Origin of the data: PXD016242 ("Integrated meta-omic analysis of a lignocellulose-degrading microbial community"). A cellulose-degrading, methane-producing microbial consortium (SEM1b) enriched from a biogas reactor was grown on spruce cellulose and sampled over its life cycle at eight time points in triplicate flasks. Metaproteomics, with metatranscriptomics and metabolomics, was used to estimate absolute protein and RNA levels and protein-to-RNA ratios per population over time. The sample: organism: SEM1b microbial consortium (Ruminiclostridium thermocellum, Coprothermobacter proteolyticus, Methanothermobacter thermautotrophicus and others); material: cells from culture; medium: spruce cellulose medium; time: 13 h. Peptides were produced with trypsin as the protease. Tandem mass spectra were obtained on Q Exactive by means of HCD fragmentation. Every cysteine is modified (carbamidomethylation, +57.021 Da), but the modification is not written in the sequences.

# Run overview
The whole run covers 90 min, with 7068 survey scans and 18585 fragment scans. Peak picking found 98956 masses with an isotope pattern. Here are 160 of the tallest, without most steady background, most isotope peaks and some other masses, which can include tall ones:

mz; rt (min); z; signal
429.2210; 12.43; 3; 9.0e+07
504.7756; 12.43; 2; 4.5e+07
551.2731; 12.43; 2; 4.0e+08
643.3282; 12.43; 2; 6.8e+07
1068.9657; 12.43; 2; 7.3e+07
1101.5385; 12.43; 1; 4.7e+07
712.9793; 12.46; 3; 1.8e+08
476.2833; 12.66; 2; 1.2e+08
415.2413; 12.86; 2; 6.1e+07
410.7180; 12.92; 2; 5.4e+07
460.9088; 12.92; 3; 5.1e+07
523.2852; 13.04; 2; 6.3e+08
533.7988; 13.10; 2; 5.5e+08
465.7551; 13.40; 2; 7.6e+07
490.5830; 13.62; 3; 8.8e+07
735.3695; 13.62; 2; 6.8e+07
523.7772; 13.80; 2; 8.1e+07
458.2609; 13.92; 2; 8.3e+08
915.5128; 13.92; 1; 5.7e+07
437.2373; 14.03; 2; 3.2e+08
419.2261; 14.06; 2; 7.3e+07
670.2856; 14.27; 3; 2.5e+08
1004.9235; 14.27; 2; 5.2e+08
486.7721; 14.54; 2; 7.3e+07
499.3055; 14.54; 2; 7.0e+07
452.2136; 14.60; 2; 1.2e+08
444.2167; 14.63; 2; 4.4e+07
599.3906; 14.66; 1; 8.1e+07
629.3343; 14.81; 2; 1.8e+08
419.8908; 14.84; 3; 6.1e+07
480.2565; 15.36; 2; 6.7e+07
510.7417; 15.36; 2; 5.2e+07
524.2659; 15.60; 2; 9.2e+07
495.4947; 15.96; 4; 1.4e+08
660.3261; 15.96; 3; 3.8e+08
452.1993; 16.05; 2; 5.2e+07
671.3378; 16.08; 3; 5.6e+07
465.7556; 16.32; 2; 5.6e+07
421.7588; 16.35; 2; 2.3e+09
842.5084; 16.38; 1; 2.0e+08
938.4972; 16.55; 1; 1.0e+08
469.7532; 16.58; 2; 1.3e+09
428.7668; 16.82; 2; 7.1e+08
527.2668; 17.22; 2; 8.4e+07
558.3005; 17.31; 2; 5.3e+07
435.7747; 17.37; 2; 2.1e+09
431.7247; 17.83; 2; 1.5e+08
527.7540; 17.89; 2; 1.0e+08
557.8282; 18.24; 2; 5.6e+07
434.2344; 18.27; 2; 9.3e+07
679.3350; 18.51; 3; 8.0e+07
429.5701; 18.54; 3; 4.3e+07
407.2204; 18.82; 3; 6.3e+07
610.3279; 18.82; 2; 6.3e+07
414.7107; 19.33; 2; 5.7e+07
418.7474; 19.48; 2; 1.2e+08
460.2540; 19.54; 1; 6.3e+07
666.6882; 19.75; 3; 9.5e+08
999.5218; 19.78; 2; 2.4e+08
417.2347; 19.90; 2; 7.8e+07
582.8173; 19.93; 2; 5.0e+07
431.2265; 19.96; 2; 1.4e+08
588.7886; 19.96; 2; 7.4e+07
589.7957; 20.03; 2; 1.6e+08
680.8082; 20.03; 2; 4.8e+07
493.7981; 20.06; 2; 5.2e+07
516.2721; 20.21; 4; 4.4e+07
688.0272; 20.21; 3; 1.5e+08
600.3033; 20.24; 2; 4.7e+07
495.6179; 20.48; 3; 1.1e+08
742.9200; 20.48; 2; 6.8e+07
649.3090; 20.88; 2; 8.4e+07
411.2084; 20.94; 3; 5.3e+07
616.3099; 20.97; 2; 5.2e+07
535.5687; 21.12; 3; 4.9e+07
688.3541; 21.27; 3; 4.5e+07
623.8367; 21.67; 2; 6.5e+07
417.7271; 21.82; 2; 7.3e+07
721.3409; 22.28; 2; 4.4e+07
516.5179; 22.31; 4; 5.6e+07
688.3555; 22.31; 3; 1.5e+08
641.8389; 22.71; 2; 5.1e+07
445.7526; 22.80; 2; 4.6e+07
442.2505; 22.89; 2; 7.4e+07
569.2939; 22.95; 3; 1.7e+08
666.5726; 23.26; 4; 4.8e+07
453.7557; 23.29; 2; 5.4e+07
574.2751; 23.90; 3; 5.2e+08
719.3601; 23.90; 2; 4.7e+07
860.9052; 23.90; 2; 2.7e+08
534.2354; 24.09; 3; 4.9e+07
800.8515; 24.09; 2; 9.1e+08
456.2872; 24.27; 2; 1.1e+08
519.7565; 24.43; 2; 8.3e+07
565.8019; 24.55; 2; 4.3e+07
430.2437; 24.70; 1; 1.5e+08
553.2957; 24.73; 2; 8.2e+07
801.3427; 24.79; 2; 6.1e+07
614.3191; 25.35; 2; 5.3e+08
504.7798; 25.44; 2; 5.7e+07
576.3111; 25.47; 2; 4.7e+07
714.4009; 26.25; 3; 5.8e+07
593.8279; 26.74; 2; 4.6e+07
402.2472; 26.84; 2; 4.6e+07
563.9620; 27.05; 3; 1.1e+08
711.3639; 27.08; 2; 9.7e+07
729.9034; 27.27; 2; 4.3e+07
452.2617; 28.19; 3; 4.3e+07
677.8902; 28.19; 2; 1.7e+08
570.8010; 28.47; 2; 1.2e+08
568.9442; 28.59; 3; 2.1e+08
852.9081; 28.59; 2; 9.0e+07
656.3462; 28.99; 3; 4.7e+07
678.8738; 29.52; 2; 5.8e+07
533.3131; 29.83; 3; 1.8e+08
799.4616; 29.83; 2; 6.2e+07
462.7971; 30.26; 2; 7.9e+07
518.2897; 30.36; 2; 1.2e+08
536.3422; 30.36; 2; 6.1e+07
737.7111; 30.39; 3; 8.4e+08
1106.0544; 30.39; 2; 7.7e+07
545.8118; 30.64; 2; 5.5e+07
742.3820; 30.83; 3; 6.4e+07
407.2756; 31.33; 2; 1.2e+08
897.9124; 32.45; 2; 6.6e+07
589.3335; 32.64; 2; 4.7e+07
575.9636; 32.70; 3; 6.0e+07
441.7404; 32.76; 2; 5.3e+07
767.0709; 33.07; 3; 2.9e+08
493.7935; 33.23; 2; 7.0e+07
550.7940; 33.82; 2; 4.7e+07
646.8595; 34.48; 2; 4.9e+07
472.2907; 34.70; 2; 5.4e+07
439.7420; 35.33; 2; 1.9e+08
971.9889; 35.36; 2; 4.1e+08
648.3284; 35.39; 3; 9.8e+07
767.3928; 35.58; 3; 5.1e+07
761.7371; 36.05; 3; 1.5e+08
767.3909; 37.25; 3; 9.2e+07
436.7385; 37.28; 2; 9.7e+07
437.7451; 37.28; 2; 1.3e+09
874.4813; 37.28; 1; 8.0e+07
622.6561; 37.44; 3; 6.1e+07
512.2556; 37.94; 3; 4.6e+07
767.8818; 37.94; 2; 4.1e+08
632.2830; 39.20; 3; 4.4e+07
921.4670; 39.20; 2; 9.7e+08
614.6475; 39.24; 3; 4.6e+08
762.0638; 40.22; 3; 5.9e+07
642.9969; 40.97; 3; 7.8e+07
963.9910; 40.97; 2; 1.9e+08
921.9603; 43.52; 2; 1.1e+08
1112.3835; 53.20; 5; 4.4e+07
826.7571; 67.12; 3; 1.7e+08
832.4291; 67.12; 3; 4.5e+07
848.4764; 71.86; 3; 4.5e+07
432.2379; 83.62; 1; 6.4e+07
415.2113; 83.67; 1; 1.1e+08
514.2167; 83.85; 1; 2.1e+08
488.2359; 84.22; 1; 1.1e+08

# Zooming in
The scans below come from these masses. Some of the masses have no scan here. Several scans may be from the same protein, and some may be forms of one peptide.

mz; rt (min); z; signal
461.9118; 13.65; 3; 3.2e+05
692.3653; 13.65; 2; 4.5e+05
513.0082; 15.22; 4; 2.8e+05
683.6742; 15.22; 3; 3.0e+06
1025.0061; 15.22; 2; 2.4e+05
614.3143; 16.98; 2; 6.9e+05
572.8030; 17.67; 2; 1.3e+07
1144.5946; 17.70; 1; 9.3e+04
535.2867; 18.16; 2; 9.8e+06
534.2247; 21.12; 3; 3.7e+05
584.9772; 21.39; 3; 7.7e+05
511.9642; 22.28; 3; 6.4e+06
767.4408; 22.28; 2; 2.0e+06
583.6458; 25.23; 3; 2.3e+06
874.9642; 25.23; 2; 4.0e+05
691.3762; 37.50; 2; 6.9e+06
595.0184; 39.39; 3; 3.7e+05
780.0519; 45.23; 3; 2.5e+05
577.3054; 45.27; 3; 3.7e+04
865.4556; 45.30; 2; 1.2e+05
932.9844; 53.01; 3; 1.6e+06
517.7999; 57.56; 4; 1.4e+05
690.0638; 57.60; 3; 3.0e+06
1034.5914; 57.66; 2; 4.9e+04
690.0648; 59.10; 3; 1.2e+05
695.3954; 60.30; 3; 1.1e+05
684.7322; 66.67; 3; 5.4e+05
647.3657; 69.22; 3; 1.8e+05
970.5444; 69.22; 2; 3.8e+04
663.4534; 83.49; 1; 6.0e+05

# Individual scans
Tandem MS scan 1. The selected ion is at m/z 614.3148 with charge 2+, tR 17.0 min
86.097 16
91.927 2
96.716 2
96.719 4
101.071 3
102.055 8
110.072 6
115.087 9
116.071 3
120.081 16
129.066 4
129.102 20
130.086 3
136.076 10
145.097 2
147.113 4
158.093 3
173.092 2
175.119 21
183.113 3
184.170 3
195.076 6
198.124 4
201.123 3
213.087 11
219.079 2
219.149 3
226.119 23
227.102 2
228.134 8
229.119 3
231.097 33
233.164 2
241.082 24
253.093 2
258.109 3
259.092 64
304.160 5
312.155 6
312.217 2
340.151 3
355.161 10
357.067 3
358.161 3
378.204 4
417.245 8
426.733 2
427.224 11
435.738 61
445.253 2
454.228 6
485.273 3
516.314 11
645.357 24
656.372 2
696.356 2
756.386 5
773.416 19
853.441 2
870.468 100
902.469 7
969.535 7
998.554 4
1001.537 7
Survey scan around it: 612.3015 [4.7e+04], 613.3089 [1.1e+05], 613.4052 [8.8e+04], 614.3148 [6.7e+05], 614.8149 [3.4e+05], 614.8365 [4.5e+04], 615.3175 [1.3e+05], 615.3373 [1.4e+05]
Rank 1: EEVPQEVIER
Confidence in the match: very high
Protein: Elongation factor Ts (tsf, L7VPI5, Thermoclostridium stercorarium)
Fragment ions:
y1: 175.12
y2: 304.16
y3: 417.25
y4: 516.31
y5: 645.36
y6: 773.42
y7: 870.47
y7^2+: 435.74
y8: 969.54
y8^2+: 485.27
b2: 259.09
b3: 358.16
y1-NH3: 158.09
y6-NH3: 756.39
y6-H2O^2+: 378.20
y7-NH3: 853.44
y7-H2O^2+: 426.73
y7-NH3^2+: 427.22
b2-H2O: 241.08
b3-H2O: 340.15
a1: 102.06
a2: 231.10
int(PQ-CO): 198.12
int(EV-CO): 201.12
int(PQ): 226.12
int(EV): 229.12
int(QE): 258.11
int(PQE): 355.16
int(EVPQ): 454.23
int(PQEVIE): 696.36
Imm-L/I: 86.10
Imm-Q: 101.07

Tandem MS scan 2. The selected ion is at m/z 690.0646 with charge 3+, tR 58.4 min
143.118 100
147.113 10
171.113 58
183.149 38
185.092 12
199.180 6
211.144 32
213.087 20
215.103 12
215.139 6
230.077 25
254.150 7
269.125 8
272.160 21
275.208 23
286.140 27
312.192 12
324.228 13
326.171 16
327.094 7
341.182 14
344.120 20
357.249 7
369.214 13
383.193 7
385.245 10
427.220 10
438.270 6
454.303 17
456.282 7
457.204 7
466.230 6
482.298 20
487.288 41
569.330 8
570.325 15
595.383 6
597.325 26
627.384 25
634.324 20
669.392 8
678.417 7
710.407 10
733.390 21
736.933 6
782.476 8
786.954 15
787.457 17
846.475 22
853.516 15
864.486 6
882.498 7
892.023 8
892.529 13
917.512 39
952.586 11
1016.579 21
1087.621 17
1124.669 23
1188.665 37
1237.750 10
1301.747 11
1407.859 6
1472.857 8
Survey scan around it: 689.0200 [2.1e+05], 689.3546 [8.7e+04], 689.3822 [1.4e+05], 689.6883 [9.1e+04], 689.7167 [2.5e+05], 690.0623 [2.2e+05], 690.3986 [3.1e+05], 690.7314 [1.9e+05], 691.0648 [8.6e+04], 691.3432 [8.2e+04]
Rank 1: AVDPLTGLITAVALVM[Oxidation]PDKK
Confidence in the match: very high
Protein: Hdig domain protein (COPRO5265_1124, B5Y9I6, Coprothermobacter proteolyticus)
Fragment ions:
y1: 147.11
y2: 275.21
y4: 487.29
y5: 634.32
y6: 733.39
y7: 846.48
y8: 917.51
y9: 1016.58
y10: 1087.62
y11: 1188.67
y12: 1301.75
y15^2+: 786.95
y17^2+: 892.02
b2: 171.11
b3: 286.14
b4: 383.19
b6: 597.33
y5-CH4SO: 570.33
y6-CH4SO: 669.39
y7-CH4SO: 782.48
y8-CH4SO: 853.52
y9-CH4SO: 952.59
y11-CH4SO: 1124.67
y12-CH4SO: 1237.75
y14-CH4SO: 1407.86
a2: 143.12
a6: 569.33
int(PL-CO): 183.15
int(DP-CO): 185.09
int(PL): 211.14
int(DP): 213.09
int(VD): 215.10
int(LT): 215.14
int(LTG-H2O): 254.15
int(LTG): 272.16
int(PLT): 312.19
int(DPL): 326.17
int(PDK): 341.18
int(PLTG): 369.21
int(LTGL): 385.25
int(DPLT): 427.22
int(PLTGL): 482.30
int(PLTGLI): 595.38
y15^2+ 13C: 787.46
y17^2+ 13C: 892.53

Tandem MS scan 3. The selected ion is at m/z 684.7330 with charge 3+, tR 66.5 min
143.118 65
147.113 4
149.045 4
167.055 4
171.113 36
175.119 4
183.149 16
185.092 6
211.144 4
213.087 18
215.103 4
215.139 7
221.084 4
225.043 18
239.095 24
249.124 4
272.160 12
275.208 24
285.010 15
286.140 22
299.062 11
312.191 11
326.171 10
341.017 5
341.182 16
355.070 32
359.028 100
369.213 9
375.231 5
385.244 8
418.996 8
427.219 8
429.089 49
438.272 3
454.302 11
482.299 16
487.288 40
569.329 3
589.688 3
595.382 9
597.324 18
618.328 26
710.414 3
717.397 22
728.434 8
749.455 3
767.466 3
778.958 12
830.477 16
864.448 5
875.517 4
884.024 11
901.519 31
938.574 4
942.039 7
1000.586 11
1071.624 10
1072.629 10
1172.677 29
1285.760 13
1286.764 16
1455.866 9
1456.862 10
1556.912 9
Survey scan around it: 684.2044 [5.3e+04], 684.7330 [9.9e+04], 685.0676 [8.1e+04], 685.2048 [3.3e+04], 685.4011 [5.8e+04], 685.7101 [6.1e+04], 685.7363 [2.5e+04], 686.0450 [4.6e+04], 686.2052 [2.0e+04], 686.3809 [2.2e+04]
Compared with scan 2, this peptide measures about 15.99 Da lighter. Shared peaks include that scan's b2, b3, b6, y1, y2 and y4. Shifted by that mass: that scan's y5 to 618.33, y6 to 717.40, y7 to 830.48, y8 to 901.52, y9 to 1000.59.
Rank 1: AVDPLTGLITAVALVMPDKK
Confidence in the match: very high
Protein: Hdig domain protein (COPRO5265_1124, B5Y9I6, Coprothermobacter proteolyticus)
Fragment ions:
y1: 147.11
y2: 275.21
y4: 487.29
y5: 618.33
y6: 717.40
y7: 830.48
y8: 901.52
y9: 1000.59
y10: 1071.62
y11: 1172.68
y12: 1285.76
y14: 1455.87
y14^2+: 728.43
y15: 1556.91
y15^2+: 778.96
y17^2+: 884.02
y17^3+: 589.69
b2: 171.11
b3: 286.14
b6: 597.32
y17-NH3^2+: 875.52
a2: 143.12
a6: 569.33
int(PL-CO): 183.15
int(DP-CO): 185.09
int(PL): 211.14
int(DP): 213.09
int(VD): 215.10
int(LT): 215.14
int(LTG): 272.16
int(PLT): 312.19
int(DPL): 326.17
int(PDK): 341.18
int(PLTG): 369.21
int(LTGL): 385.24
int(DPLT): 427.22
int(PLTGL): 482.30
int(PLTGLI): 595.38
y10 13C: 1072.63
y12 13C: 1286.76
y14 13C: 1456.86

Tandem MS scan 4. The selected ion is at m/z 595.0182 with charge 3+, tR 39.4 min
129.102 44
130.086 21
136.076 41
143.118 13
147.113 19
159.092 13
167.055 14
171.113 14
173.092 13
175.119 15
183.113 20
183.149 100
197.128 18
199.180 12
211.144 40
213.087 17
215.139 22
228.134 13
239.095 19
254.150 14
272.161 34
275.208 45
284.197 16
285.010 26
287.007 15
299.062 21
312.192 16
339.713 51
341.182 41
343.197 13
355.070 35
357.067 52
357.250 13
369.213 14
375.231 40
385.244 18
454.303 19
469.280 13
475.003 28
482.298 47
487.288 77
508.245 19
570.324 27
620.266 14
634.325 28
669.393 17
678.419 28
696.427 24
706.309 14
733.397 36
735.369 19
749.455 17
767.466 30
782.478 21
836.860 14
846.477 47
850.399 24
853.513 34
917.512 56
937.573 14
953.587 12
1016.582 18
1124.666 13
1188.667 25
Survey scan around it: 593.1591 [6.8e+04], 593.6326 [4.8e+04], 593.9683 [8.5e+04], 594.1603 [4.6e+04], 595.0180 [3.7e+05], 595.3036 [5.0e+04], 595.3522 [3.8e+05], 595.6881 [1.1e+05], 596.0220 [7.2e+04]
Relative to scan 2, the neutral mass is about 285.14 Da lighter. Shared peaks include scan 2's y2, y4, y5, y6, y7, y8, y9 and y11. Moved by the same mass: scan 2's b6 to 312.19 (b3 here).
Rank 1: PLTGLITAVALVM[Oxidation]PDKK
Confidence in the match: very high
Protein: Hdig domain protein (COPRO5265_1124, B5Y9I6, Coprothermobacter proteolyticus)
Fragment ions:
y1: 147.11
y2: 275.21
y4: 487.29
y5: 634.33
y6: 733.40
y7: 846.48
y8: 917.51
y9: 1016.58
y11: 1188.67
b2: 211.14
b3: 312.19
b4: 369.21
b5: 482.30
b7: 696.43
b8: 767.47
b10: 937.57
y1-H2O: 129.10
y1-NH3: 130.09
y4-H2O: 469.28
y5-CH4SO: 570.32
y6-CH4SO: 669.39
y7-CH4SO: 782.48
y8-CH4SO: 853.51
y11-CH4SO: 1124.67
b7-H2O: 678.42
b8-H2O: 749.46
a2: 183.15
a3: 284.20
a5: 454.30
int(GL-CO): 143.12
int(GL): 171.11
int(TA): 173.09
int(LT-H2O): 197.13
int(PD): 213.09
int(LT): 215.14
int(LTG-H2O): 254.15
int(LTG): 272.16
int(PDK): 341.18
int(TAVA): 343.20
int(LTGL): 385.24

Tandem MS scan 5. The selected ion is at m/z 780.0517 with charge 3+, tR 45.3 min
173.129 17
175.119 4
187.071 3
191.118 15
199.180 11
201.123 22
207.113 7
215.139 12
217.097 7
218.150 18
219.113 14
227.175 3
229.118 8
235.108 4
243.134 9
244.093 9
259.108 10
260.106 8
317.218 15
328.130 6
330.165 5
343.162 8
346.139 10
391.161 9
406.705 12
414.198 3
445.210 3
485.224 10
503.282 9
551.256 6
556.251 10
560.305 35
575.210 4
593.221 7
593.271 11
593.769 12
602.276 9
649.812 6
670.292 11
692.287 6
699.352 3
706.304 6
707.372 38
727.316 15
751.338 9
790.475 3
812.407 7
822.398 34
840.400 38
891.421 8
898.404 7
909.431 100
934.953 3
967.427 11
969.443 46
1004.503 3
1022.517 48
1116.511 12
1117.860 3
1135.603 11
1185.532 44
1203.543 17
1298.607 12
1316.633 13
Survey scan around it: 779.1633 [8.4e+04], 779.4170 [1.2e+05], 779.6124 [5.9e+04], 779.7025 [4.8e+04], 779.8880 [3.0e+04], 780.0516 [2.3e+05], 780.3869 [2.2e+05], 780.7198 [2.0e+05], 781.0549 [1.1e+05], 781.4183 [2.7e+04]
Rank 1: AFAEHNGIEFSLLSDFGGEVAK
Confidence in the match: very high
Protein: Bacterioferritin comigratory protein, AhpC/TSA family (COPRO5265_1101, B5Y9G5, Coprothermobacter proteolyticus)
Fragment ions:
y2: 218.15
y3: 317.22
y5: 503.28
y6: 560.31
y7: 707.37
y8: 822.40
y9: 909.43
y10: 1022.52
y11: 1135.60
b2: 219.11
b5: 556.25
b6: 670.29
b7: 727.32
b8: 840.40
b9: 969.44
b9^2+: 485.22
b10: 1116.51
b11: 1203.54
b11^2+: 602.28
b12: 1316.63
y2-NH3: 201.12
y9-H2O: 891.42
y10-H2O: 1004.50
b11-H2O: 1185.53
b11-H2O^2+: 593.27
b12-H2O: 1298.61
b12-H2O^2+: 649.81
a2: 191.12
a8: 812.41
int(GE): 187.07
int(LL-CO): 199.18
int(FS-CO): 207.11
int(IE-CO): 215.14
int(FS-H2O): 217.10
int(LL): 227.18
int(EV): 229.12
int(FS): 235.11
int(IE): 243.13
int(GGE): 244.09
int(GGEV): 343.16
int(FGGE): 391.16
int(NGIE): 414.20
b11-H2O^2+ 13C: 593.77

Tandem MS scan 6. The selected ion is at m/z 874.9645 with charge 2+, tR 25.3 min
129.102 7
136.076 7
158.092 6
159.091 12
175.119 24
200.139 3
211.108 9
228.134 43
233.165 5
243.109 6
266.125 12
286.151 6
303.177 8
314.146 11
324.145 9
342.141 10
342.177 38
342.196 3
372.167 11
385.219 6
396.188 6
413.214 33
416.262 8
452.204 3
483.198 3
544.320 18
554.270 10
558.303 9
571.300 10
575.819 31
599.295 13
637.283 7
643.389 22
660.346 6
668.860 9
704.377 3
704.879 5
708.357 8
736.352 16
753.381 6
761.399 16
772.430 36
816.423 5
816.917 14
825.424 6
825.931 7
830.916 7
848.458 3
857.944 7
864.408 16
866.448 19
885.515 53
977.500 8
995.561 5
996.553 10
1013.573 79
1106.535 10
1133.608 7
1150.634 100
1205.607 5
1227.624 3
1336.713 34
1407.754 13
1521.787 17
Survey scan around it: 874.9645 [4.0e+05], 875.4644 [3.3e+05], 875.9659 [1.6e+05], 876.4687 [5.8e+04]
Rank 1: VQNAWHQIEVQLQR
Confidence in the match: very high
Protein: LemA family protein (COPRO5265_0408, B5Y7M7, Coprothermobacter proteolyticus)
Fragment ions:
y1: 175.12
y2: 303.18
y3: 416.26
y4: 544.32
y5: 643.39
y6: 772.43
y7: 885.52
y8: 1013.57
y9: 1150.63
y9^2+: 575.82
y10: 1336.71
y10^2+: 668.86
y11: 1407.75
y11^2+: 704.38
y12: 1521.79
y12^2+: 761.40
y13^2+: 825.42
b2: 228.13
b3: 342.18
b4: 413.21
b5: 599.30
b6: 736.35
b7: 864.41
b8: 977.50
b9: 1106.54
b10: 1205.61
y1-NH3: 158.09
y2-NH3: 286.15
y8-H2O: 995.56
y8-NH3: 996.55
y9-NH3: 1133.61
y10-NH3^2+: 660.35
y13-H2O^2+: 816.42
y13-NH3^2+: 816.92
b2-NH3: 211.11
b4-NH3: 396.19
a2: 200.14
a4: 385.22
a5: 571.30
a6: 708.36
precursor-NH3^2+: 866.45
int(QN): 243.11
int(HQ): 266.13
int(QNA): 314.15
int(WH): 324.15
int(NAW): 372.17
int(WHQ): 452.20
Imm-W: 159.09
y13^2+ 13C: 825.93

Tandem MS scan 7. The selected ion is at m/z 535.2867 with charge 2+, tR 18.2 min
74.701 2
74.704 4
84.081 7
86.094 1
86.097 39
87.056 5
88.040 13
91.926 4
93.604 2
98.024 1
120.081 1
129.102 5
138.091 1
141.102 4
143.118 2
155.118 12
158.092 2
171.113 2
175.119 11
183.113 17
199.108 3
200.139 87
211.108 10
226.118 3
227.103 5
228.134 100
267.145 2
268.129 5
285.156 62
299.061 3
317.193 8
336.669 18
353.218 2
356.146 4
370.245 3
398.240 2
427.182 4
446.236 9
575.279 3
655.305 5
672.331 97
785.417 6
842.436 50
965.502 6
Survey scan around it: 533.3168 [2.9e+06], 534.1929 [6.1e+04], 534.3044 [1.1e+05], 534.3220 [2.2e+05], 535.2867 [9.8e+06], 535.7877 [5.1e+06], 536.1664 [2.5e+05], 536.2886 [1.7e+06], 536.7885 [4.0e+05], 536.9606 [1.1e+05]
Rank 1: NLGLPEEAAR
Confidence in the match: very high
Protein: Hdig domain protein (COPRO5265_1124, B5Y9I6, Coprothermobacter proteolyticus)
Fragment ions:
y1: 175.12
y3: 317.19
y4: 446.24
y5: 575.28
y6: 672.33
y6^2+: 336.67
y7: 785.42
y8: 842.44
b2: 228.13
b3: 285.16
b4: 398.24
y1-NH3: 158.09
y6-NH3: 655.31
b2-NH3: 211.11
b3-H2O: 267.15
b3-NH3: 268.13
a1: 87.06
a2: 200.14
a4: 370.25
int(LG-CO): 143.12
int(LG): 171.11
int(PE-CO): 199.11
int(PE): 227.10
int(PEE): 356.15
int(PEEA): 427.18
Imm-L/I: 86.10

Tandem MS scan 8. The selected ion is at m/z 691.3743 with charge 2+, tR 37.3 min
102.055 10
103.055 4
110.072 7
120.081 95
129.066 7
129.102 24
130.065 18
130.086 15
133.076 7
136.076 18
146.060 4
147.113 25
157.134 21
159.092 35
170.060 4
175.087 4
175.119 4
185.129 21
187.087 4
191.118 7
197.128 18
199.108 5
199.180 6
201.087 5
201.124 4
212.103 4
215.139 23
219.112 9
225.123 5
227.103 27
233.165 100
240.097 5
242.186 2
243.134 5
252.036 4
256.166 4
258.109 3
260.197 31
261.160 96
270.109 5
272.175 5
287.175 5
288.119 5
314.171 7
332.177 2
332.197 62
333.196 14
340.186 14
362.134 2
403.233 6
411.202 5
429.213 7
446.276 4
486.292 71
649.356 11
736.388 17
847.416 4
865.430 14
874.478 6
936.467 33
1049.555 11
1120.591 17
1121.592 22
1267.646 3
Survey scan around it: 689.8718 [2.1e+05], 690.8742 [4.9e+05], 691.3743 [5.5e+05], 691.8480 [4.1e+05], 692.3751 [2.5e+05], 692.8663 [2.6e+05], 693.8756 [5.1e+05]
Rank 1: LFALAESYPELK at M+1
Confidence in the match: very high
Protein: LemA family protein (COPRO5265_0408, B5Y7M7, Coprothermobacter proteolyticus)
Fragment ions:
y1: 147.11
y2: 260.20
y4: 486.29
y5: 649.36
y6: 736.39
y7: 865.43
y8: 936.47
y9: 1049.56
y10: 1120.59
y11: 1267.65
b2: 261.16
b3: 332.20
y1-H2O: 129.10
y1-NH3: 130.09
y2-H2O: 242.19
y7-H2O: 847.42
a2: 233.17
int(AL-CO): 157.13
int(AL): 185.13
int(FA-CO): 191.12
int(PE-CO): 199.11
int(AE): 201.09
int(EL-CO): 215.14
int(FA): 219.11
int(EL-H2O): 225.12
int(PE): 227.10
int(EL): 243.13
int(ALA): 256.17
int(AES-H2O): 270.11
int(AES): 288.12
int(LAE): 314.17
int(PEL): 340.19
int(FALA): 403.23
Imm-E: 102.06
Imm-F: 120.08
Imm-Y: 136.08
y10 13C: 1121.59

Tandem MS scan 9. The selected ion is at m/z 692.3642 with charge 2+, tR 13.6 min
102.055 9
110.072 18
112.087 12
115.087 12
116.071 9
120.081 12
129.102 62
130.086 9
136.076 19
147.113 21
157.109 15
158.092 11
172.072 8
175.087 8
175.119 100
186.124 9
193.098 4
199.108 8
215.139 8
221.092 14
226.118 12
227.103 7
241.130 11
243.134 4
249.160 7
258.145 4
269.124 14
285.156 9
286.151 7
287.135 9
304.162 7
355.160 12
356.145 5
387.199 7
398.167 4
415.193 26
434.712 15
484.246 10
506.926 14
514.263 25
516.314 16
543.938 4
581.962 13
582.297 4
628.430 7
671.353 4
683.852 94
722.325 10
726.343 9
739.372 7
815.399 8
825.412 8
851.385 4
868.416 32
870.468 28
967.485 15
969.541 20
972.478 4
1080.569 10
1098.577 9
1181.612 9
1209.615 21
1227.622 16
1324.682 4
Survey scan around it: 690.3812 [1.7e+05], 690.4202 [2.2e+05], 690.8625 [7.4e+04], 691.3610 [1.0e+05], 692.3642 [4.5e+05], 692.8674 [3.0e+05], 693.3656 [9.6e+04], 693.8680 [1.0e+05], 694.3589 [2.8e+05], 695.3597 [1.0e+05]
Against scan 1, this peptide measures about 156.10 Da heavier. Recurring here: scan 1's y1, y2, y4, y7 and y8. Shifted by that mass: scan 1's b2 to 415.19 (b3 here), b3 to 514.26 (b4 here).
Rank 1: REEVPQEVIER
Confidence in the match: very high
Protein: Elongation factor Ts (tsf, L7VPI5, Thermoclostridium stercorarium)
Fragment ions:
y1: 175.12
y2: 304.16
y4: 516.31
y7: 870.47
y8: 969.54
y9: 1098.58
y10: 1227.62
b2: 286.15
b3: 415.19
b4: 514.26
b6: 739.37
b7: 868.42
b7^2+: 434.71
b8: 967.49
b8^2+: 484.25
b9: 1080.57
b10: 1209.62
y1-H2O: 157.11
y1-NH3: 158.09
y2-NH3: 287.14
b2-NH3: 269.12
b3-NH3: 398.17
b7-NH3: 851.39
a3: 387.20
a10: 1181.61
precursor-NH3^2+: 683.85
int(IE-CO): 215.14
int(PQ): 226.12
int(IE): 243.13
int(PQE): 355.16
Imm-E: 102.06
Imm-R-NH3: 112.09

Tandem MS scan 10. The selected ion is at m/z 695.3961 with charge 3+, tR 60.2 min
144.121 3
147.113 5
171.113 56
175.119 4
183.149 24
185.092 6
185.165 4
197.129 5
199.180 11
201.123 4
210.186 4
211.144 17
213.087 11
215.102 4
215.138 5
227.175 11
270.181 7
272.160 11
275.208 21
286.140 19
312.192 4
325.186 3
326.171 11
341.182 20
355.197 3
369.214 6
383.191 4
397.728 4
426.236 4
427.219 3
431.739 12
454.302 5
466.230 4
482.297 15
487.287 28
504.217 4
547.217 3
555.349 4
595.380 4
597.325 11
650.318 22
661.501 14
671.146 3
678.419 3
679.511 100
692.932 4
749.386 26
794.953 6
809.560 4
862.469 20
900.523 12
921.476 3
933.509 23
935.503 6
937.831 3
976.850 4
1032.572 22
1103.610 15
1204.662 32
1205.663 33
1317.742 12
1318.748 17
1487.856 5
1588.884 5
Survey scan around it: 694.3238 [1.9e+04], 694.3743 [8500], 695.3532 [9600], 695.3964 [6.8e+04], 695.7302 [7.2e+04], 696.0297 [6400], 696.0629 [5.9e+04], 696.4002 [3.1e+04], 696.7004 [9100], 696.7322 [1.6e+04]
Compared with scan 3, the neutral mass is about 31.99 Da heavier. The peaks in common include scan 3's b2, b3, b6, y1, y2 and y4. Moved by the same mass: scan 3's y5 to 650.32, y6 to 749.39, y7 to 862.47, y8 to 933.51, y9 to 1032.57.
Rank 1: AVDPLTGLITAVALVM[Dioxidation]PDKK
Confidence in the match: high
Protein: Hdig domain protein (COPRO5265_1124, B5Y9I6, Coprothermobacter proteolyticus)
Fragment ions:
y1: 147.11
y2: 275.21
y4: 487.29
y5: 650.32
y6: 749.39
y7: 862.47
y7^2+: 431.74
y8: 933.51
y9: 1032.57
y10: 1103.61
y11: 1204.66
y12: 1317.74
y14: 1487.86
y15: 1588.88
y15^2+: 794.95
b2: 171.11
b3: 286.14
b4: 383.19
b6: 597.33
a4: 355.20
int(PL-CO): 183.15
int(DP-CO): 185.09
int(LT-H2O): 197.13
int(LI-CO): 199.18
int(PL): 211.14
int(DP): 213.09
int(VD): 215.10
int(LT): 215.14
int(LI): 227.18
int(LTG): 272.16
int(PLT): 312.19
int(DPL): 326.17
int(PDK): 341.18
int(PLTG): 369.21
int(DPLT): 427.22
int(PLTGL): 482.30
int(PLTGLI): 595.38
y11 13C: 1205.66
y12 13C: 1318.75

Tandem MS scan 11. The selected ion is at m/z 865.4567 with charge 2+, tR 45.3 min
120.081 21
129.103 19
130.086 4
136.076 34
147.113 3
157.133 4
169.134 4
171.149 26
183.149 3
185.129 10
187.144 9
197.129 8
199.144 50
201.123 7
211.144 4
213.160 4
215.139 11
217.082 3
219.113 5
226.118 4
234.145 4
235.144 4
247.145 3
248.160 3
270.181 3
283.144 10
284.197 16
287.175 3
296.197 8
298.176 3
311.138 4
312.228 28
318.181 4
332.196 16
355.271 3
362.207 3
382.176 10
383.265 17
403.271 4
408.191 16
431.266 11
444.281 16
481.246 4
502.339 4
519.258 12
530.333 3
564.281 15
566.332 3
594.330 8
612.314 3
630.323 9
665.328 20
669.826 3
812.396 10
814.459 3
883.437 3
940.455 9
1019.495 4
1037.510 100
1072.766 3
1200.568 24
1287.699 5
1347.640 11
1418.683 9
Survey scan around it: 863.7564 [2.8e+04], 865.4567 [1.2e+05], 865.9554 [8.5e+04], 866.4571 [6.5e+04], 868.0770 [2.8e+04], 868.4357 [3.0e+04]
Rank 1: VVLAFYPGAFTGVCTK
Confidence in the match: very high
Protein: Bacterioferritin comigratory protein, AhpC/TSA family (COPRO5265_1101, B5Y9G5, Coprothermobacter proteolyticus)
Fragment ions:
y1: 147.11
y2: 248.16
y3: 408.19
y5: 564.28
y6: 665.33
y7: 812.40
y8: 883.44
y9: 940.46
y10: 1037.51
y10^2+: 519.26
y11: 1200.57
y12: 1347.64
y13: 1418.68
b2: 199.14
b3: 312.23
b4: 383.27
b5: 530.33
y1-H2O: 129.10
y1-NH3: 130.09
y10-H2O: 1019.50
a2: 171.15
a4: 355.27
a5: 502.34
int(LA-CO): 157.13
int(LA): 185.13
int(VL): 213.16
int(AF): 219.11
int(PGA): 226.12
int(FY-CO): 283.14
int(VLA): 284.20
int(FY): 311.14
int(LAF): 332.20
int(AFY): 382.18
int(VLAF): 431.27
Imm-F: 120.08
Imm-Y: 136.08

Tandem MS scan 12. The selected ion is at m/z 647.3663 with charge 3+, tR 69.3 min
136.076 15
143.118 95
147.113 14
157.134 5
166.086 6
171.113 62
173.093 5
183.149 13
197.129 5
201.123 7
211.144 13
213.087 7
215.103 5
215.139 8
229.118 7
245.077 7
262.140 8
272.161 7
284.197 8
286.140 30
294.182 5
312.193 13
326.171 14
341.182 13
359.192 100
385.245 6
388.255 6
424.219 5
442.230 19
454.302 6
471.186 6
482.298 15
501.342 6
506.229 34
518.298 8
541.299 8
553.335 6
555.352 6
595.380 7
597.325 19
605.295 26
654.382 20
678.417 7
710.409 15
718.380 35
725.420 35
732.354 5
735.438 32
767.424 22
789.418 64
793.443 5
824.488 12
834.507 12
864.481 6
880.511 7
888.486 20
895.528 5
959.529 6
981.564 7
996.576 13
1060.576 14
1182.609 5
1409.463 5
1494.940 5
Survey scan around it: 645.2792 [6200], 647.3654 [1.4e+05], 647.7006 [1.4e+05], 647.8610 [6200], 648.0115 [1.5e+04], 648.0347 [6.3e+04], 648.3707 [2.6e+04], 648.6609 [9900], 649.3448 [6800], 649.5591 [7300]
Relative to scan 2, the neutral mass is about 128.09 Da lighter. Shared peaks include that scan's b2, b3, b6 and y1. Shifted by that mass: scan 2's y4 to 359.19 (y3 here), y5 to 506.23 (y4 here), y6 to 605.30 (y5 here), y7 to 718.38 (y6 here), y8 to 789.42 (y7 here).
Rank 1: AVDPLTGLITAVALVM[Oxidation]PDK
Confidence in the match: very high
Protein: Hdig domain protein (COPRO5265_1124, B5Y9I6, Coprothermobacter proteolyticus)
Fragment ions:
y1: 147.11
y2: 262.14
y3: 359.19
y4: 506.23
y5: 605.30
y6: 718.38
y7: 789.42
y8: 888.49
y9: 959.53
y10: 1060.58
b2: 171.11
b3: 286.14
b6: 597.33
b8: 767.42
b9: 880.51
b10: 981.56
y3-H2O: 341.18
y4-CH4SO: 442.23
y5-CH4SO: 541.30
y6-CH4SO: 654.38
y7-CH4SO: 725.42
y8-CH4SO: 824.49
y9-CH4SO: 895.53
y10-CH4SO: 996.58
a2: 143.12
int(TA): 173.09
int(PL-CO): 183.15
int(LT-H2O): 197.13
int(PL): 211.14
int(DP): 213.09
int(VD): 215.10
int(LT): 215.14
int(LTG): 272.16
int(GLI): 284.20
int(PLT-H2O): 294.18
int(PLT): 312.19
int(DPL): 326.17
int(LTGL): 385.25
int(PLTGL): 482.30
int(PLTGLI): 595.38

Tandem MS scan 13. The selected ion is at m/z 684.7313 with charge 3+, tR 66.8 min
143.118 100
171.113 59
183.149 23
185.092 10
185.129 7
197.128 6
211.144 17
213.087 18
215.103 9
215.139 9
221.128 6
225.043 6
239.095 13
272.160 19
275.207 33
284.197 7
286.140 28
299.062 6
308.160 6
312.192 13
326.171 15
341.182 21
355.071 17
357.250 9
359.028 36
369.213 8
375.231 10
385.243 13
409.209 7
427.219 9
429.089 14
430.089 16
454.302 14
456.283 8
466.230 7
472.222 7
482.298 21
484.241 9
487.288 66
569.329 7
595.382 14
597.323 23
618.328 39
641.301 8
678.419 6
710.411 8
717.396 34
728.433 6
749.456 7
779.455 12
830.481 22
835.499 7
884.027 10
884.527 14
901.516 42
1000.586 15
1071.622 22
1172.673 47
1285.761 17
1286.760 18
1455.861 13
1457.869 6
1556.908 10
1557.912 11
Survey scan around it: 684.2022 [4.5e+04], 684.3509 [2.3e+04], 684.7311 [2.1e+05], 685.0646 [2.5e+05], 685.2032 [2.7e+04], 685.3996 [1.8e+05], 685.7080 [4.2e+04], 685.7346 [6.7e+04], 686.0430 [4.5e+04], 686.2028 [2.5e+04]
Same precursor as scan 3 and at about the same time. Shared peaks include scan 3's y9, y10, y11, y12, y14, y14^2+, y15 and y17^2+.
Rank 1: AVDPLTGLITAVALVMPDKK
Confidence in the match: very high
Protein: Hdig domain protein (COPRO5265_1124, B5Y9I6, Coprothermobacter proteolyticus)
Fragment ions:
y2: 275.21
y4: 487.29
y5: 618.33
y6: 717.40
y7: 830.48
y8: 901.52
y9: 1000.59
y10: 1071.62
y11: 1172.67
y12: 1285.76
y14: 1455.86
y14^2+: 728.43
y15: 1556.91
y16^2+: 835.50
y17^2+: 884.03
b2: 171.11
b3: 286.14
b6: 597.32
a2: 143.12
a6: 569.33
int(PL-CO): 183.15
int(DP-CO): 185.09
int(AL): 185.13
int(LT-H2O): 197.13
int(PL): 211.14
int(DP): 213.09
int(VD): 215.10
int(LT): 215.14
int(LTG): 272.16
int(GLI): 284.20
int(PLT): 312.19
int(DPL): 326.17
int(PDK): 341.18
int(PLTG): 369.21
int(LTGL): 385.24
int(DPLT): 427.22
int(MPDK): 472.22
int(PLTGL): 482.30
int(PLTGLI): 595.38
y17^2+ 13C: 884.53
y12 13C: 1286.76
y15 13C: 1557.91

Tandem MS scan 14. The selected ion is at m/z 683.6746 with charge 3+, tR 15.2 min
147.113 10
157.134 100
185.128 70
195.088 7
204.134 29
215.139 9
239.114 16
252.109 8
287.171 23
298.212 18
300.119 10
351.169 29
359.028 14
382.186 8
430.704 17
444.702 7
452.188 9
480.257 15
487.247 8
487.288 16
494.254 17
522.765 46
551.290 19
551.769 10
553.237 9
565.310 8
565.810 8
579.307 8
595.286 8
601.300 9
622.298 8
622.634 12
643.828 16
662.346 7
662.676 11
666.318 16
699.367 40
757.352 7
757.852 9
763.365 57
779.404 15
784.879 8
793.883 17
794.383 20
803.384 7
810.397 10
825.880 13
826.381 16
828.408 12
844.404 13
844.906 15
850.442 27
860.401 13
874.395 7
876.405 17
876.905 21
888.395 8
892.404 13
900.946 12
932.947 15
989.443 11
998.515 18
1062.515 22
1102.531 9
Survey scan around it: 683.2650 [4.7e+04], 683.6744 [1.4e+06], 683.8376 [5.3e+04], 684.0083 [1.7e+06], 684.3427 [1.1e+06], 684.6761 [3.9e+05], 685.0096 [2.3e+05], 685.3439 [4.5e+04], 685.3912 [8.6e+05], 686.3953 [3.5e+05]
Rank 1: AILTHNEAHGIEPDSLM[Oxidation]GK
Confidence in the match: very high
Protein: Hdig domain protein (COPRO5265_1124, B5Y9I6, Coprothermobacter proteolyticus)
Fragment ions:
y1: 147.11
y2: 204.13
y3: 351.17
y5: 551.29
y6: 666.32
y7: 763.37
y7^2+: 382.19
y8: 892.40
y10: 1062.52
y14^2+: 757.35
y15^2+: 825.88
y16^2+: 876.41
y17^2+: 932.95
y17^3+: 622.30
b2: 185.13
b3: 298.21
b7: 779.40
b8: 850.44
b9^2+: 494.25
b10^2+: 522.77
b11^2+: 579.31
b12^2+: 643.83
y3-CH4SO: 287.17
y5-CH4SO: 487.29
y7-CH4SO: 699.37
y8-CH4SO: 828.41
y8-H2O: 874.40
y10-CH4SO: 998.52
y15-CH4SO^2+: 793.88
y16-CH4SO^2+: 844.40
y17-CH4SO^2+: 900.95
a2: 157.13
precursor-CH4SO^3+: 662.35
int(HG): 195.09
int(LT): 215.14
int(TH): 239.11
int(HN): 252.11
int(PDS): 300.12
int(HNEA): 452.19
y17^3+ 13C: 622.63
precursor-CH4SO^3+ 13C: 662.68
y14^2+ 13C: 757.85
y15-CH4SO^2+ 13C: 794.38
y15^2+ 13C: 826.38
y16-CH4SO^2+ 13C: 844.91
y16^2+ 13C: 876.91

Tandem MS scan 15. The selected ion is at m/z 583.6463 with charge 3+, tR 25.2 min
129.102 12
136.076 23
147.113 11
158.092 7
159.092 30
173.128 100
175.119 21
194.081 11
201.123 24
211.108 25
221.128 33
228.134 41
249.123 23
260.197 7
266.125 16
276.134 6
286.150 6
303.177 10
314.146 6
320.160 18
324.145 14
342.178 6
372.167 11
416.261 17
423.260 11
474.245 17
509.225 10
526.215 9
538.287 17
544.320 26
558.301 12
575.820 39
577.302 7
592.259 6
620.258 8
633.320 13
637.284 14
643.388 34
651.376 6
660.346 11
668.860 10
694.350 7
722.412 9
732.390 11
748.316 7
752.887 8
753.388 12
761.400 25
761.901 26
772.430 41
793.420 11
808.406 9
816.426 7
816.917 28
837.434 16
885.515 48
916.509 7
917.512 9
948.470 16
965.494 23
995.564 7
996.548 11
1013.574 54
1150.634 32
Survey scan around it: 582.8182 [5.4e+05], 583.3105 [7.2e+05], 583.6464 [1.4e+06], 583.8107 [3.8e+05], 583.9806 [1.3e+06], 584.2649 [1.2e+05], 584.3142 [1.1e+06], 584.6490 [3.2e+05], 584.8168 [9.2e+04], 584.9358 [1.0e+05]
Same neutral mass as scan 6, in a different charge state and at about the same time. Shared peaks include scan 6's y5, y6, y7, y8, y9, y9^2+, y10^2+ and y12^2+.
Rank 1: VQNAWHQIEVQLQR
Confidence in the match: very high
Protein: LemA family protein (COPRO5265_0408, B5Y7M7, Coprothermobacter proteolyticus)
Fragment ions:
y1: 175.12
y2: 303.18
y3: 416.26
y4: 544.32
y5: 643.39
y6: 772.43
y7: 885.52
y8: 1013.57
y9: 1150.63
y9^2+: 575.82
y10^2+: 668.86
y12^2+: 761.40
b2: 228.13
b3: 342.18
y1-NH3: 158.09
y2-NH3: 286.15
y8-H2O: 995.56
y8-NH3: 996.55
y10-NH3^2+: 660.35
y12-NH3^2+: 752.89
y13-H2O^2+: 816.43
y13-NH3^2+: 816.92
b2-NH3: 211.11
int(HQ): 266.13
int(QNA): 314.15
int(WH): 324.15
int(NAW): 372.17
int(NAWH): 509.23
Imm-W: 159.09
y12-NH3^2+ 13C: 753.39
y12^2+ 13C: 761.90
Likely co-fragmented peptide: TFAIVGSGDIGK (2+, m/z 582.82): y1 147.11, b2 249.12, b3 320.16, y7 633.32, y8 732.39, y10 916.51

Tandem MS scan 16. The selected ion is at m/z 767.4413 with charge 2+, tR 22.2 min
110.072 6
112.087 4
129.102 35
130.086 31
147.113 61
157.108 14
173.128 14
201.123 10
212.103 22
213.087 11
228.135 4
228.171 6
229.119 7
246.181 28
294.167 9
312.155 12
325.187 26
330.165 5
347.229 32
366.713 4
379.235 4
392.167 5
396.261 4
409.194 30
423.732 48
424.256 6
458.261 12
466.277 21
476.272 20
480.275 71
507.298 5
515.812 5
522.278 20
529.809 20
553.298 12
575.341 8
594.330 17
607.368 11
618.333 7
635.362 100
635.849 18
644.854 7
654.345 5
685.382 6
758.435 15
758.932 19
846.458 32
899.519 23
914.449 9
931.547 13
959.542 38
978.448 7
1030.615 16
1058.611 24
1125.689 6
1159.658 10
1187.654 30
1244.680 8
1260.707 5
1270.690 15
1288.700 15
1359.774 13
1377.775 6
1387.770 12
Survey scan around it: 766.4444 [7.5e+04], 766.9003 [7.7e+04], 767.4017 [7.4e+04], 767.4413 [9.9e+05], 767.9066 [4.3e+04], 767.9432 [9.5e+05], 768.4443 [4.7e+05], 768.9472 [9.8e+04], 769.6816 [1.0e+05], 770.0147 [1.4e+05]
Rank 1: RHDLIPNLVETVK
Confidence in the match: very high
Protein: LemA family protein (COPRO5265_0408, B5Y7M7, Coprothermobacter proteolyticus)
Fragment ions:
y1: 147.11
y2: 246.18
y3: 347.23
y4: 476.27
y5: 575.34
y8: 899.52
y10: 1125.69
y12: 1377.78
b2: 294.17
b3: 409.19
b4: 522.28
b5: 635.36
b6^2+: 366.71
b7: 846.46
b7^2+: 423.73
b8: 959.54
b8^2+: 480.28
b9: 1058.61
b9^2+: 529.81
b10: 1187.65
b10^2+: 594.33
b11: 1288.70
b11^2+: 644.85
b12: 1387.77
y1-H2O: 129.10
y1-NH3: 130.09
y2-H2O: 228.17
y4-H2O: 458.26
y12-H2O: 1359.77
b3-NH3: 392.17
b5-NH3: 618.33
b11-H2O: 1270.69
b11-H2O^2+: 635.85
b12-H2O^2+: 685.38
a5: 607.37
a8: 931.55
a9: 1030.62
a10: 1159.66
a11: 1260.71
precursor-H2O^2+: 758.44
precursor-NH3^2+: 758.93
int(TV-CO): 173.13
int(TV): 201.12
int(PN): 212.10
int(NL): 228.14
int(DL): 229.12
int(VET-H2O): 312.16
int(IPN): 325.19
int(VET): 330.17
int(PNLV): 424.26
int(PNLVE): 553.30
int(PNLVET): 654.35
Imm-H: 110.07
Imm-R-NH3: 112.09

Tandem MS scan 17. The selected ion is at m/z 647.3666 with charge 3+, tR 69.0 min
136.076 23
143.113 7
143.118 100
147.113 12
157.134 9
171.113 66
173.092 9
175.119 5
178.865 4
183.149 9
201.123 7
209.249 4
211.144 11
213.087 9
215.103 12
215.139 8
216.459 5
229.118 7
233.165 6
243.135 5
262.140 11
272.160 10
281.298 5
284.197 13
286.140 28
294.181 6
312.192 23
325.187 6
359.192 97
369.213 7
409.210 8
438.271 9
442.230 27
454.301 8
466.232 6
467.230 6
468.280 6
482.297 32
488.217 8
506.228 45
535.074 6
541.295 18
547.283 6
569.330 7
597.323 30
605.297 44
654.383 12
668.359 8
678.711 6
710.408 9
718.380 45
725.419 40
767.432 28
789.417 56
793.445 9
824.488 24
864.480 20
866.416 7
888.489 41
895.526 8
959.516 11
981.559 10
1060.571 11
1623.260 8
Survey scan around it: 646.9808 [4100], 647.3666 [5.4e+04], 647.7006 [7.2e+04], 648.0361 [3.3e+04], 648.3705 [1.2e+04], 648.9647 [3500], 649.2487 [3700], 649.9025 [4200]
Same precursor as scan 12 and at about the same time. The peaks in common include scan 12's y3, y4, y5, y6, y7, y8, y9 and y10.
Rank 1: AVDPLTGLITAVALVM[Oxidation]PDK
Confidence in the match: very high
Protein: Hdig domain protein (COPRO5265_1124, B5Y9I6, Coprothermobacter proteolyticus)
Fragment ions:
y1: 147.11
y2: 262.14
y3: 359.19
y4: 506.23
y5: 605.30
y6: 718.38
y7: 789.42
y8: 888.49
y9: 959.52
y10: 1060.57
b2: 171.11
b3: 286.14
b6: 597.32
b8: 767.43
b10: 981.56
y4-CH4SO: 442.23
y4-H2O: 488.22
y5-CH4SO: 541.30
y6-CH4SO: 654.38
y7-CH4SO: 725.42
y8-CH4SO: 824.49
y9-CH4SO: 895.53
a2: 143.12
a6: 569.33
int(TA): 173.09
int(PL-CO): 183.15
int(PL): 211.14
int(DP): 213.09
int(VD): 215.10
int(LT): 215.14
int(LTG): 272.16
int(GLI): 284.20
int(PLT-H2O): 294.18
int(PLT): 312.19
int(PLTG): 369.21
int(PLTGL): 482.30

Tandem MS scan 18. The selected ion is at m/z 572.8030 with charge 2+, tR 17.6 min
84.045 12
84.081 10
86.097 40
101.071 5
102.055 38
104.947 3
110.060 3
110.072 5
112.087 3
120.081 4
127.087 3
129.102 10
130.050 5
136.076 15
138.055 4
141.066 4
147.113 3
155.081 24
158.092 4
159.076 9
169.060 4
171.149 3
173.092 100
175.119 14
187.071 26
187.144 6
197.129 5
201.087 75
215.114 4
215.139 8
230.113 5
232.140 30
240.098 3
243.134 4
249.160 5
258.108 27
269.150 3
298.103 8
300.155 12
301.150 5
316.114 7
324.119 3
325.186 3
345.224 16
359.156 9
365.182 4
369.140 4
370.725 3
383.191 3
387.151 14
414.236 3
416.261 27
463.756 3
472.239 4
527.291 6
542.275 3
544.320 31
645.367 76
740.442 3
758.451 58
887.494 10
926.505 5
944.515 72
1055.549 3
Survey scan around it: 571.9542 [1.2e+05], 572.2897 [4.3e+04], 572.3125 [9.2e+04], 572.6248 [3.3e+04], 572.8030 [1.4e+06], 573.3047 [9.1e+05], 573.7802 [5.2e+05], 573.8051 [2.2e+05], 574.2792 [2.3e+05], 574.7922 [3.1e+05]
Rank 1: AEGELTQALGR
Confidence in the match: very high
Protein: LemA family protein (COPRO5265_0408, B5Y7M7, Coprothermobacter proteolyticus)
Fragment ions:
y1: 175.12
y2: 232.14
y3: 345.22
y4: 416.26
y5: 544.32
y6: 645.37
y7: 758.45
y8: 887.49
y9: 944.52
b2: 201.09
b3: 258.11
b4: 387.15
y1-NH3: 158.09
y2-NH3: 215.11
y5-NH3: 527.29
y7-H2O: 740.44
y7-H2O^2+: 370.73
y9-H2O: 926.51
y9-H2O^2+: 463.76
y10-H2O: 1055.55
b3-H2O: 240.10
b4-H2O: 369.14
a2: 173.09
a3: 230.11
a4: 359.16
int(EG-CO): 159.08
int(EG-H2O): 169.06
int(EG): 187.07
int(LT-CO): 187.14
int(LT-H2O): 197.13
int(LT): 215.14
int(EL): 243.13
int(EGE-H2O): 298.10
int(GEL): 300.16
int(TQA): 301.15
int(EGE): 316.11
int(LTQA): 414.24
int(ELTQ): 472.24
Imm-E-H2O: 84.05
Imm-L/I: 86.10
Imm-Q: 101.07
Imm-E: 102.06
Imm-R-NH3: 112.09

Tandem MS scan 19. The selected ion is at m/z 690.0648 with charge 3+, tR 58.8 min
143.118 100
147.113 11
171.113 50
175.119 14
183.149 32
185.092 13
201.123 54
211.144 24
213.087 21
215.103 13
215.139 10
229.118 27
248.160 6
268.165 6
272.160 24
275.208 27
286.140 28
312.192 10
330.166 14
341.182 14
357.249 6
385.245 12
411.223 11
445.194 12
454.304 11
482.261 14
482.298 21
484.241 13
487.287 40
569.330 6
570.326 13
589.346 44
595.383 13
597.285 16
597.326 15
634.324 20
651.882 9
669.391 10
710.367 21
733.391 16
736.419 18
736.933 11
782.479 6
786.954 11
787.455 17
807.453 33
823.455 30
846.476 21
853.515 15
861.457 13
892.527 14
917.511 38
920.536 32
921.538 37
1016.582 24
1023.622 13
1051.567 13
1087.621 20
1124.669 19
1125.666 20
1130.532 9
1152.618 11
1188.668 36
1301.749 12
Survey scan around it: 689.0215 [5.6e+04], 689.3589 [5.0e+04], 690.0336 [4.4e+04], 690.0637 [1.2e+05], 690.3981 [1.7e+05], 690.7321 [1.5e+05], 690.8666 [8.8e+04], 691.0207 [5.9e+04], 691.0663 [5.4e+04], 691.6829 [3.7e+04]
Same precursor as scan 2 and at about the same time. Shared peaks include scan 2's y6, y7, y8, y9, y10, y11, y12 and y15^2+.
Rank 1: AVDPLTGLITAVALVM[Oxidation]PDKK
Confidence in the match: very high
Protein: Hdig domain protein (COPRO5265_1124, B5Y9I6, Coprothermobacter proteolyticus)
Fragment ions:
y1: 147.11
y2: 275.21
y4: 487.29
y5: 634.32
y6: 733.39
y7: 846.48
y8: 917.51
y9: 1016.58
y10: 1087.62
y11: 1188.67
y12: 1301.75
y15^2+: 786.95
b2: 171.11
b3: 286.14
b6: 597.33
y5-CH4SO: 570.33
y6-CH4SO: 669.39
y7-CH4SO: 782.48
y8-CH4SO: 853.52
y10-CH4SO: 1023.62
y11-CH4SO: 1124.67
a2: 143.12
a6: 569.33
int(LTG): 272.16
int(PLT): 312.19
int(PDK): 341.18
int(LTGL): 385.25
int(PLTGL): 482.30
int(PLTGLI): 595.38
y15^2+ 13C: 787.46
y11-CH4SO 13C: 1125.67

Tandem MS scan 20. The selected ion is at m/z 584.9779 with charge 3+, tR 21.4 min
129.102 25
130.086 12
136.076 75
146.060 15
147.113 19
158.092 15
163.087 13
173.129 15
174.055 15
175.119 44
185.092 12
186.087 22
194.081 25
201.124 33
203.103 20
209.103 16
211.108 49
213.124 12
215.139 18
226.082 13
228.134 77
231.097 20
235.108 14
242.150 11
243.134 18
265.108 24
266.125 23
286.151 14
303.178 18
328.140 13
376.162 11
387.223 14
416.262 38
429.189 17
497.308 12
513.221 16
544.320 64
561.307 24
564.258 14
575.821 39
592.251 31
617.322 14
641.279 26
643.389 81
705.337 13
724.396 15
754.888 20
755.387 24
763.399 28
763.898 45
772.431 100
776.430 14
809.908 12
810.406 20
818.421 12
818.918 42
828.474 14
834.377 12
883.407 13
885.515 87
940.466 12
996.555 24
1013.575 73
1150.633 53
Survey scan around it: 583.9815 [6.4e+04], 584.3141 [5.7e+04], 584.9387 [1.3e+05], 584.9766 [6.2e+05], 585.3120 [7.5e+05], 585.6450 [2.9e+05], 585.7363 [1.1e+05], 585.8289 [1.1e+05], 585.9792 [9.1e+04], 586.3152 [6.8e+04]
Relative to scan 15, this peptide measures about 3.99 Da heavier. Recurring here: scan 15's y3, y4, y5, y6, y7, y8, y9 and y9^2+. Shifted by that mass, divided by the ion's charge: that scan's y12^2+ to 763.40.
Rank 1: VQNAW[Trp->Kynurenin]HQIEVQLQR
Confidence in the match: high
Protein: LemA family protein (COPRO5265_0408, B5Y7M7, Coprothermobacter proteolyticus)
Fragment ions:
y1: 175.12
y2: 303.18
y3: 416.26
y4: 544.32
y5: 643.39
y6: 772.43
y7: 885.52
y8: 1013.58
y9: 1150.63
y9^2+: 575.82
y12^2+: 763.40
b2: 228.13
y1-NH3: 158.09
y2-NH3: 286.15
y8-NH3: 996.56
y12-NH3^2+: 754.89
y13-H2O^2+: 818.42
y13-NH3^2+: 818.92
b2-NH3: 211.11
int(NA): 186.09
int(IE-CO): 215.14
int(QI): 242.15
int(IE): 243.13
int(HQ): 266.13
int(W[Trp->Kynurenin]H): 328.14
int(NAW[Trp->Kynurenin]): 376.16
int(NAW[Trp->Kynurenin]H): 513.22
y12-NH3^2+ 13C: 755.39
y12^2+ 13C: 763.90

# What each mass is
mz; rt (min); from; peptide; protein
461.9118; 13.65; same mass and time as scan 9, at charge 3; REEVPQEVIER; tsf
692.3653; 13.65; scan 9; REEVPQEVIER; tsf
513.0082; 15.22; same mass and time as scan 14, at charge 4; AILTHNEAHGIEPDSLM[Oxidation]GK; Hdig domain protein (B5Y9I6)
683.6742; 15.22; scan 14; AILTHNEAHGIEPDSLM[Oxidation]GK; Hdig domain protein (B5Y9I6)
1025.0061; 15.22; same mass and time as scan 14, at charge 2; AILTHNEAHGIEPDSLM[Oxidation]GK; Hdig domain protein (B5Y9I6)
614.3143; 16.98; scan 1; EEVPQEVIER; tsf
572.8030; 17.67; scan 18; AEGELTQALGR; LemA family protein (B5Y7M7)
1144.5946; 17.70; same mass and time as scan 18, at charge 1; AEGELTQALGR; LemA family protein (B5Y7M7)
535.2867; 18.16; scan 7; NLGLPEEAAR; Hdig domain protein (B5Y9I6)
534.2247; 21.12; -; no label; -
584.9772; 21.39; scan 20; VQNAW[Trp->Kynurenin]HQIEVQLQR; LemA family protein (B5Y7M7)
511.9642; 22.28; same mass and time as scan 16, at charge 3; RHDLIPNLVETVK; LemA family protein (B5Y7M7)
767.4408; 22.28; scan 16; RHDLIPNLVETVK; LemA family protein (B5Y7M7)
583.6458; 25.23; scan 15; VQNAWHQIEVQLQR; LemA family protein (B5Y7M7)
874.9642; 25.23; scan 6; VQNAWHQIEVQLQR; LemA family protein (B5Y7M7)
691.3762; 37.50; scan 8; LFALAESYPELK at M+1; LemA family protein (B5Y7M7)
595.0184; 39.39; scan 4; PLTGLITAVALVM[Oxidation]PDKK; Hdig domain protein (B5Y9I6)
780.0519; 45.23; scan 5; AFAEHNGIEFSLLSDFGGEVAK; Bacterioferritin comigratory protein, AhpC/TSA family (B5Y9G5)
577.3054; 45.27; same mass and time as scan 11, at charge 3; VVLAFYPGAFTGVCTK; Bacterioferritin comigratory protein, AhpC/TSA family (B5Y9G5)
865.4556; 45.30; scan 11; VVLAFYPGAFTGVCTK; Bacterioferritin comigratory protein, AhpC/TSA family (B5Y9G5)
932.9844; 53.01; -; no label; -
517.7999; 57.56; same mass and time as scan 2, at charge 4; AVDPLTGLITAVALVM[Oxidation]PDKK; Hdig domain protein (B5Y9I6)
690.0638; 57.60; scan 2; AVDPLTGLITAVALVM[Oxidation]PDKK; Hdig domain protein (B5Y9I6)
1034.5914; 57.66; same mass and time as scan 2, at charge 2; AVDPLTGLITAVALVM[Oxidation]PDKK; Hdig domain protein (B5Y9I6)
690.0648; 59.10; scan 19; AVDPLTGLITAVALVM[Oxidation]PDKK; Hdig domain protein (B5Y9I6)
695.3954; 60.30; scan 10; AVDPLTGLITAVALVM[Dioxidation]PDKK; Hdig domain protein (B5Y9I6)
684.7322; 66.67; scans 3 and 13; AVDPLTGLITAVALVMPDKK; Hdig domain protein (B5Y9I6)
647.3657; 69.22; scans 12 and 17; AVDPLTGLITAVALVM[Oxidation]PDK; Hdig domain protein (B5Y9I6)
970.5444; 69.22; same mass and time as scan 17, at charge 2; AVDPLTGLITAVALVM[Oxidation]PDK; Hdig domain protein (B5Y9I6)
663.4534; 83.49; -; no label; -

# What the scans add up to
- Scans 1 and 9: 2 peptides of Elongation factor Ts (tsf, L7VPI5, Thermoclostridium stercorarium). These scans cover residues 132-142 of its 237 residues.
- Scans 2, 3, 4, 7, 10, 12, 13, 14, 17 and 19: 5 peptides of Hdig domain protein (COPRO5265_1124, B5Y9I6, Coprothermobacter proteolyticus). These scans cover residues 76-104 and 108-127 of its 184 residues.
- Scans 5 and 11: 2 peptides of Bacterioferritin comigratory protein, AhpC/TSA family (COPRO5265_1101, B5Y9G5, Coprothermobacter proteolyticus). These scans cover residues 30-45 and 77-98 of its 151 residues.
- Scans 6, 8, 15, 16, 18 and 20: 4 peptides of LemA family protein (COPRO5265_0408, B5Y7M7, Coprothermobacter proteolyticus). These scans cover residues 28-54 and 86-108 of its 179 residues.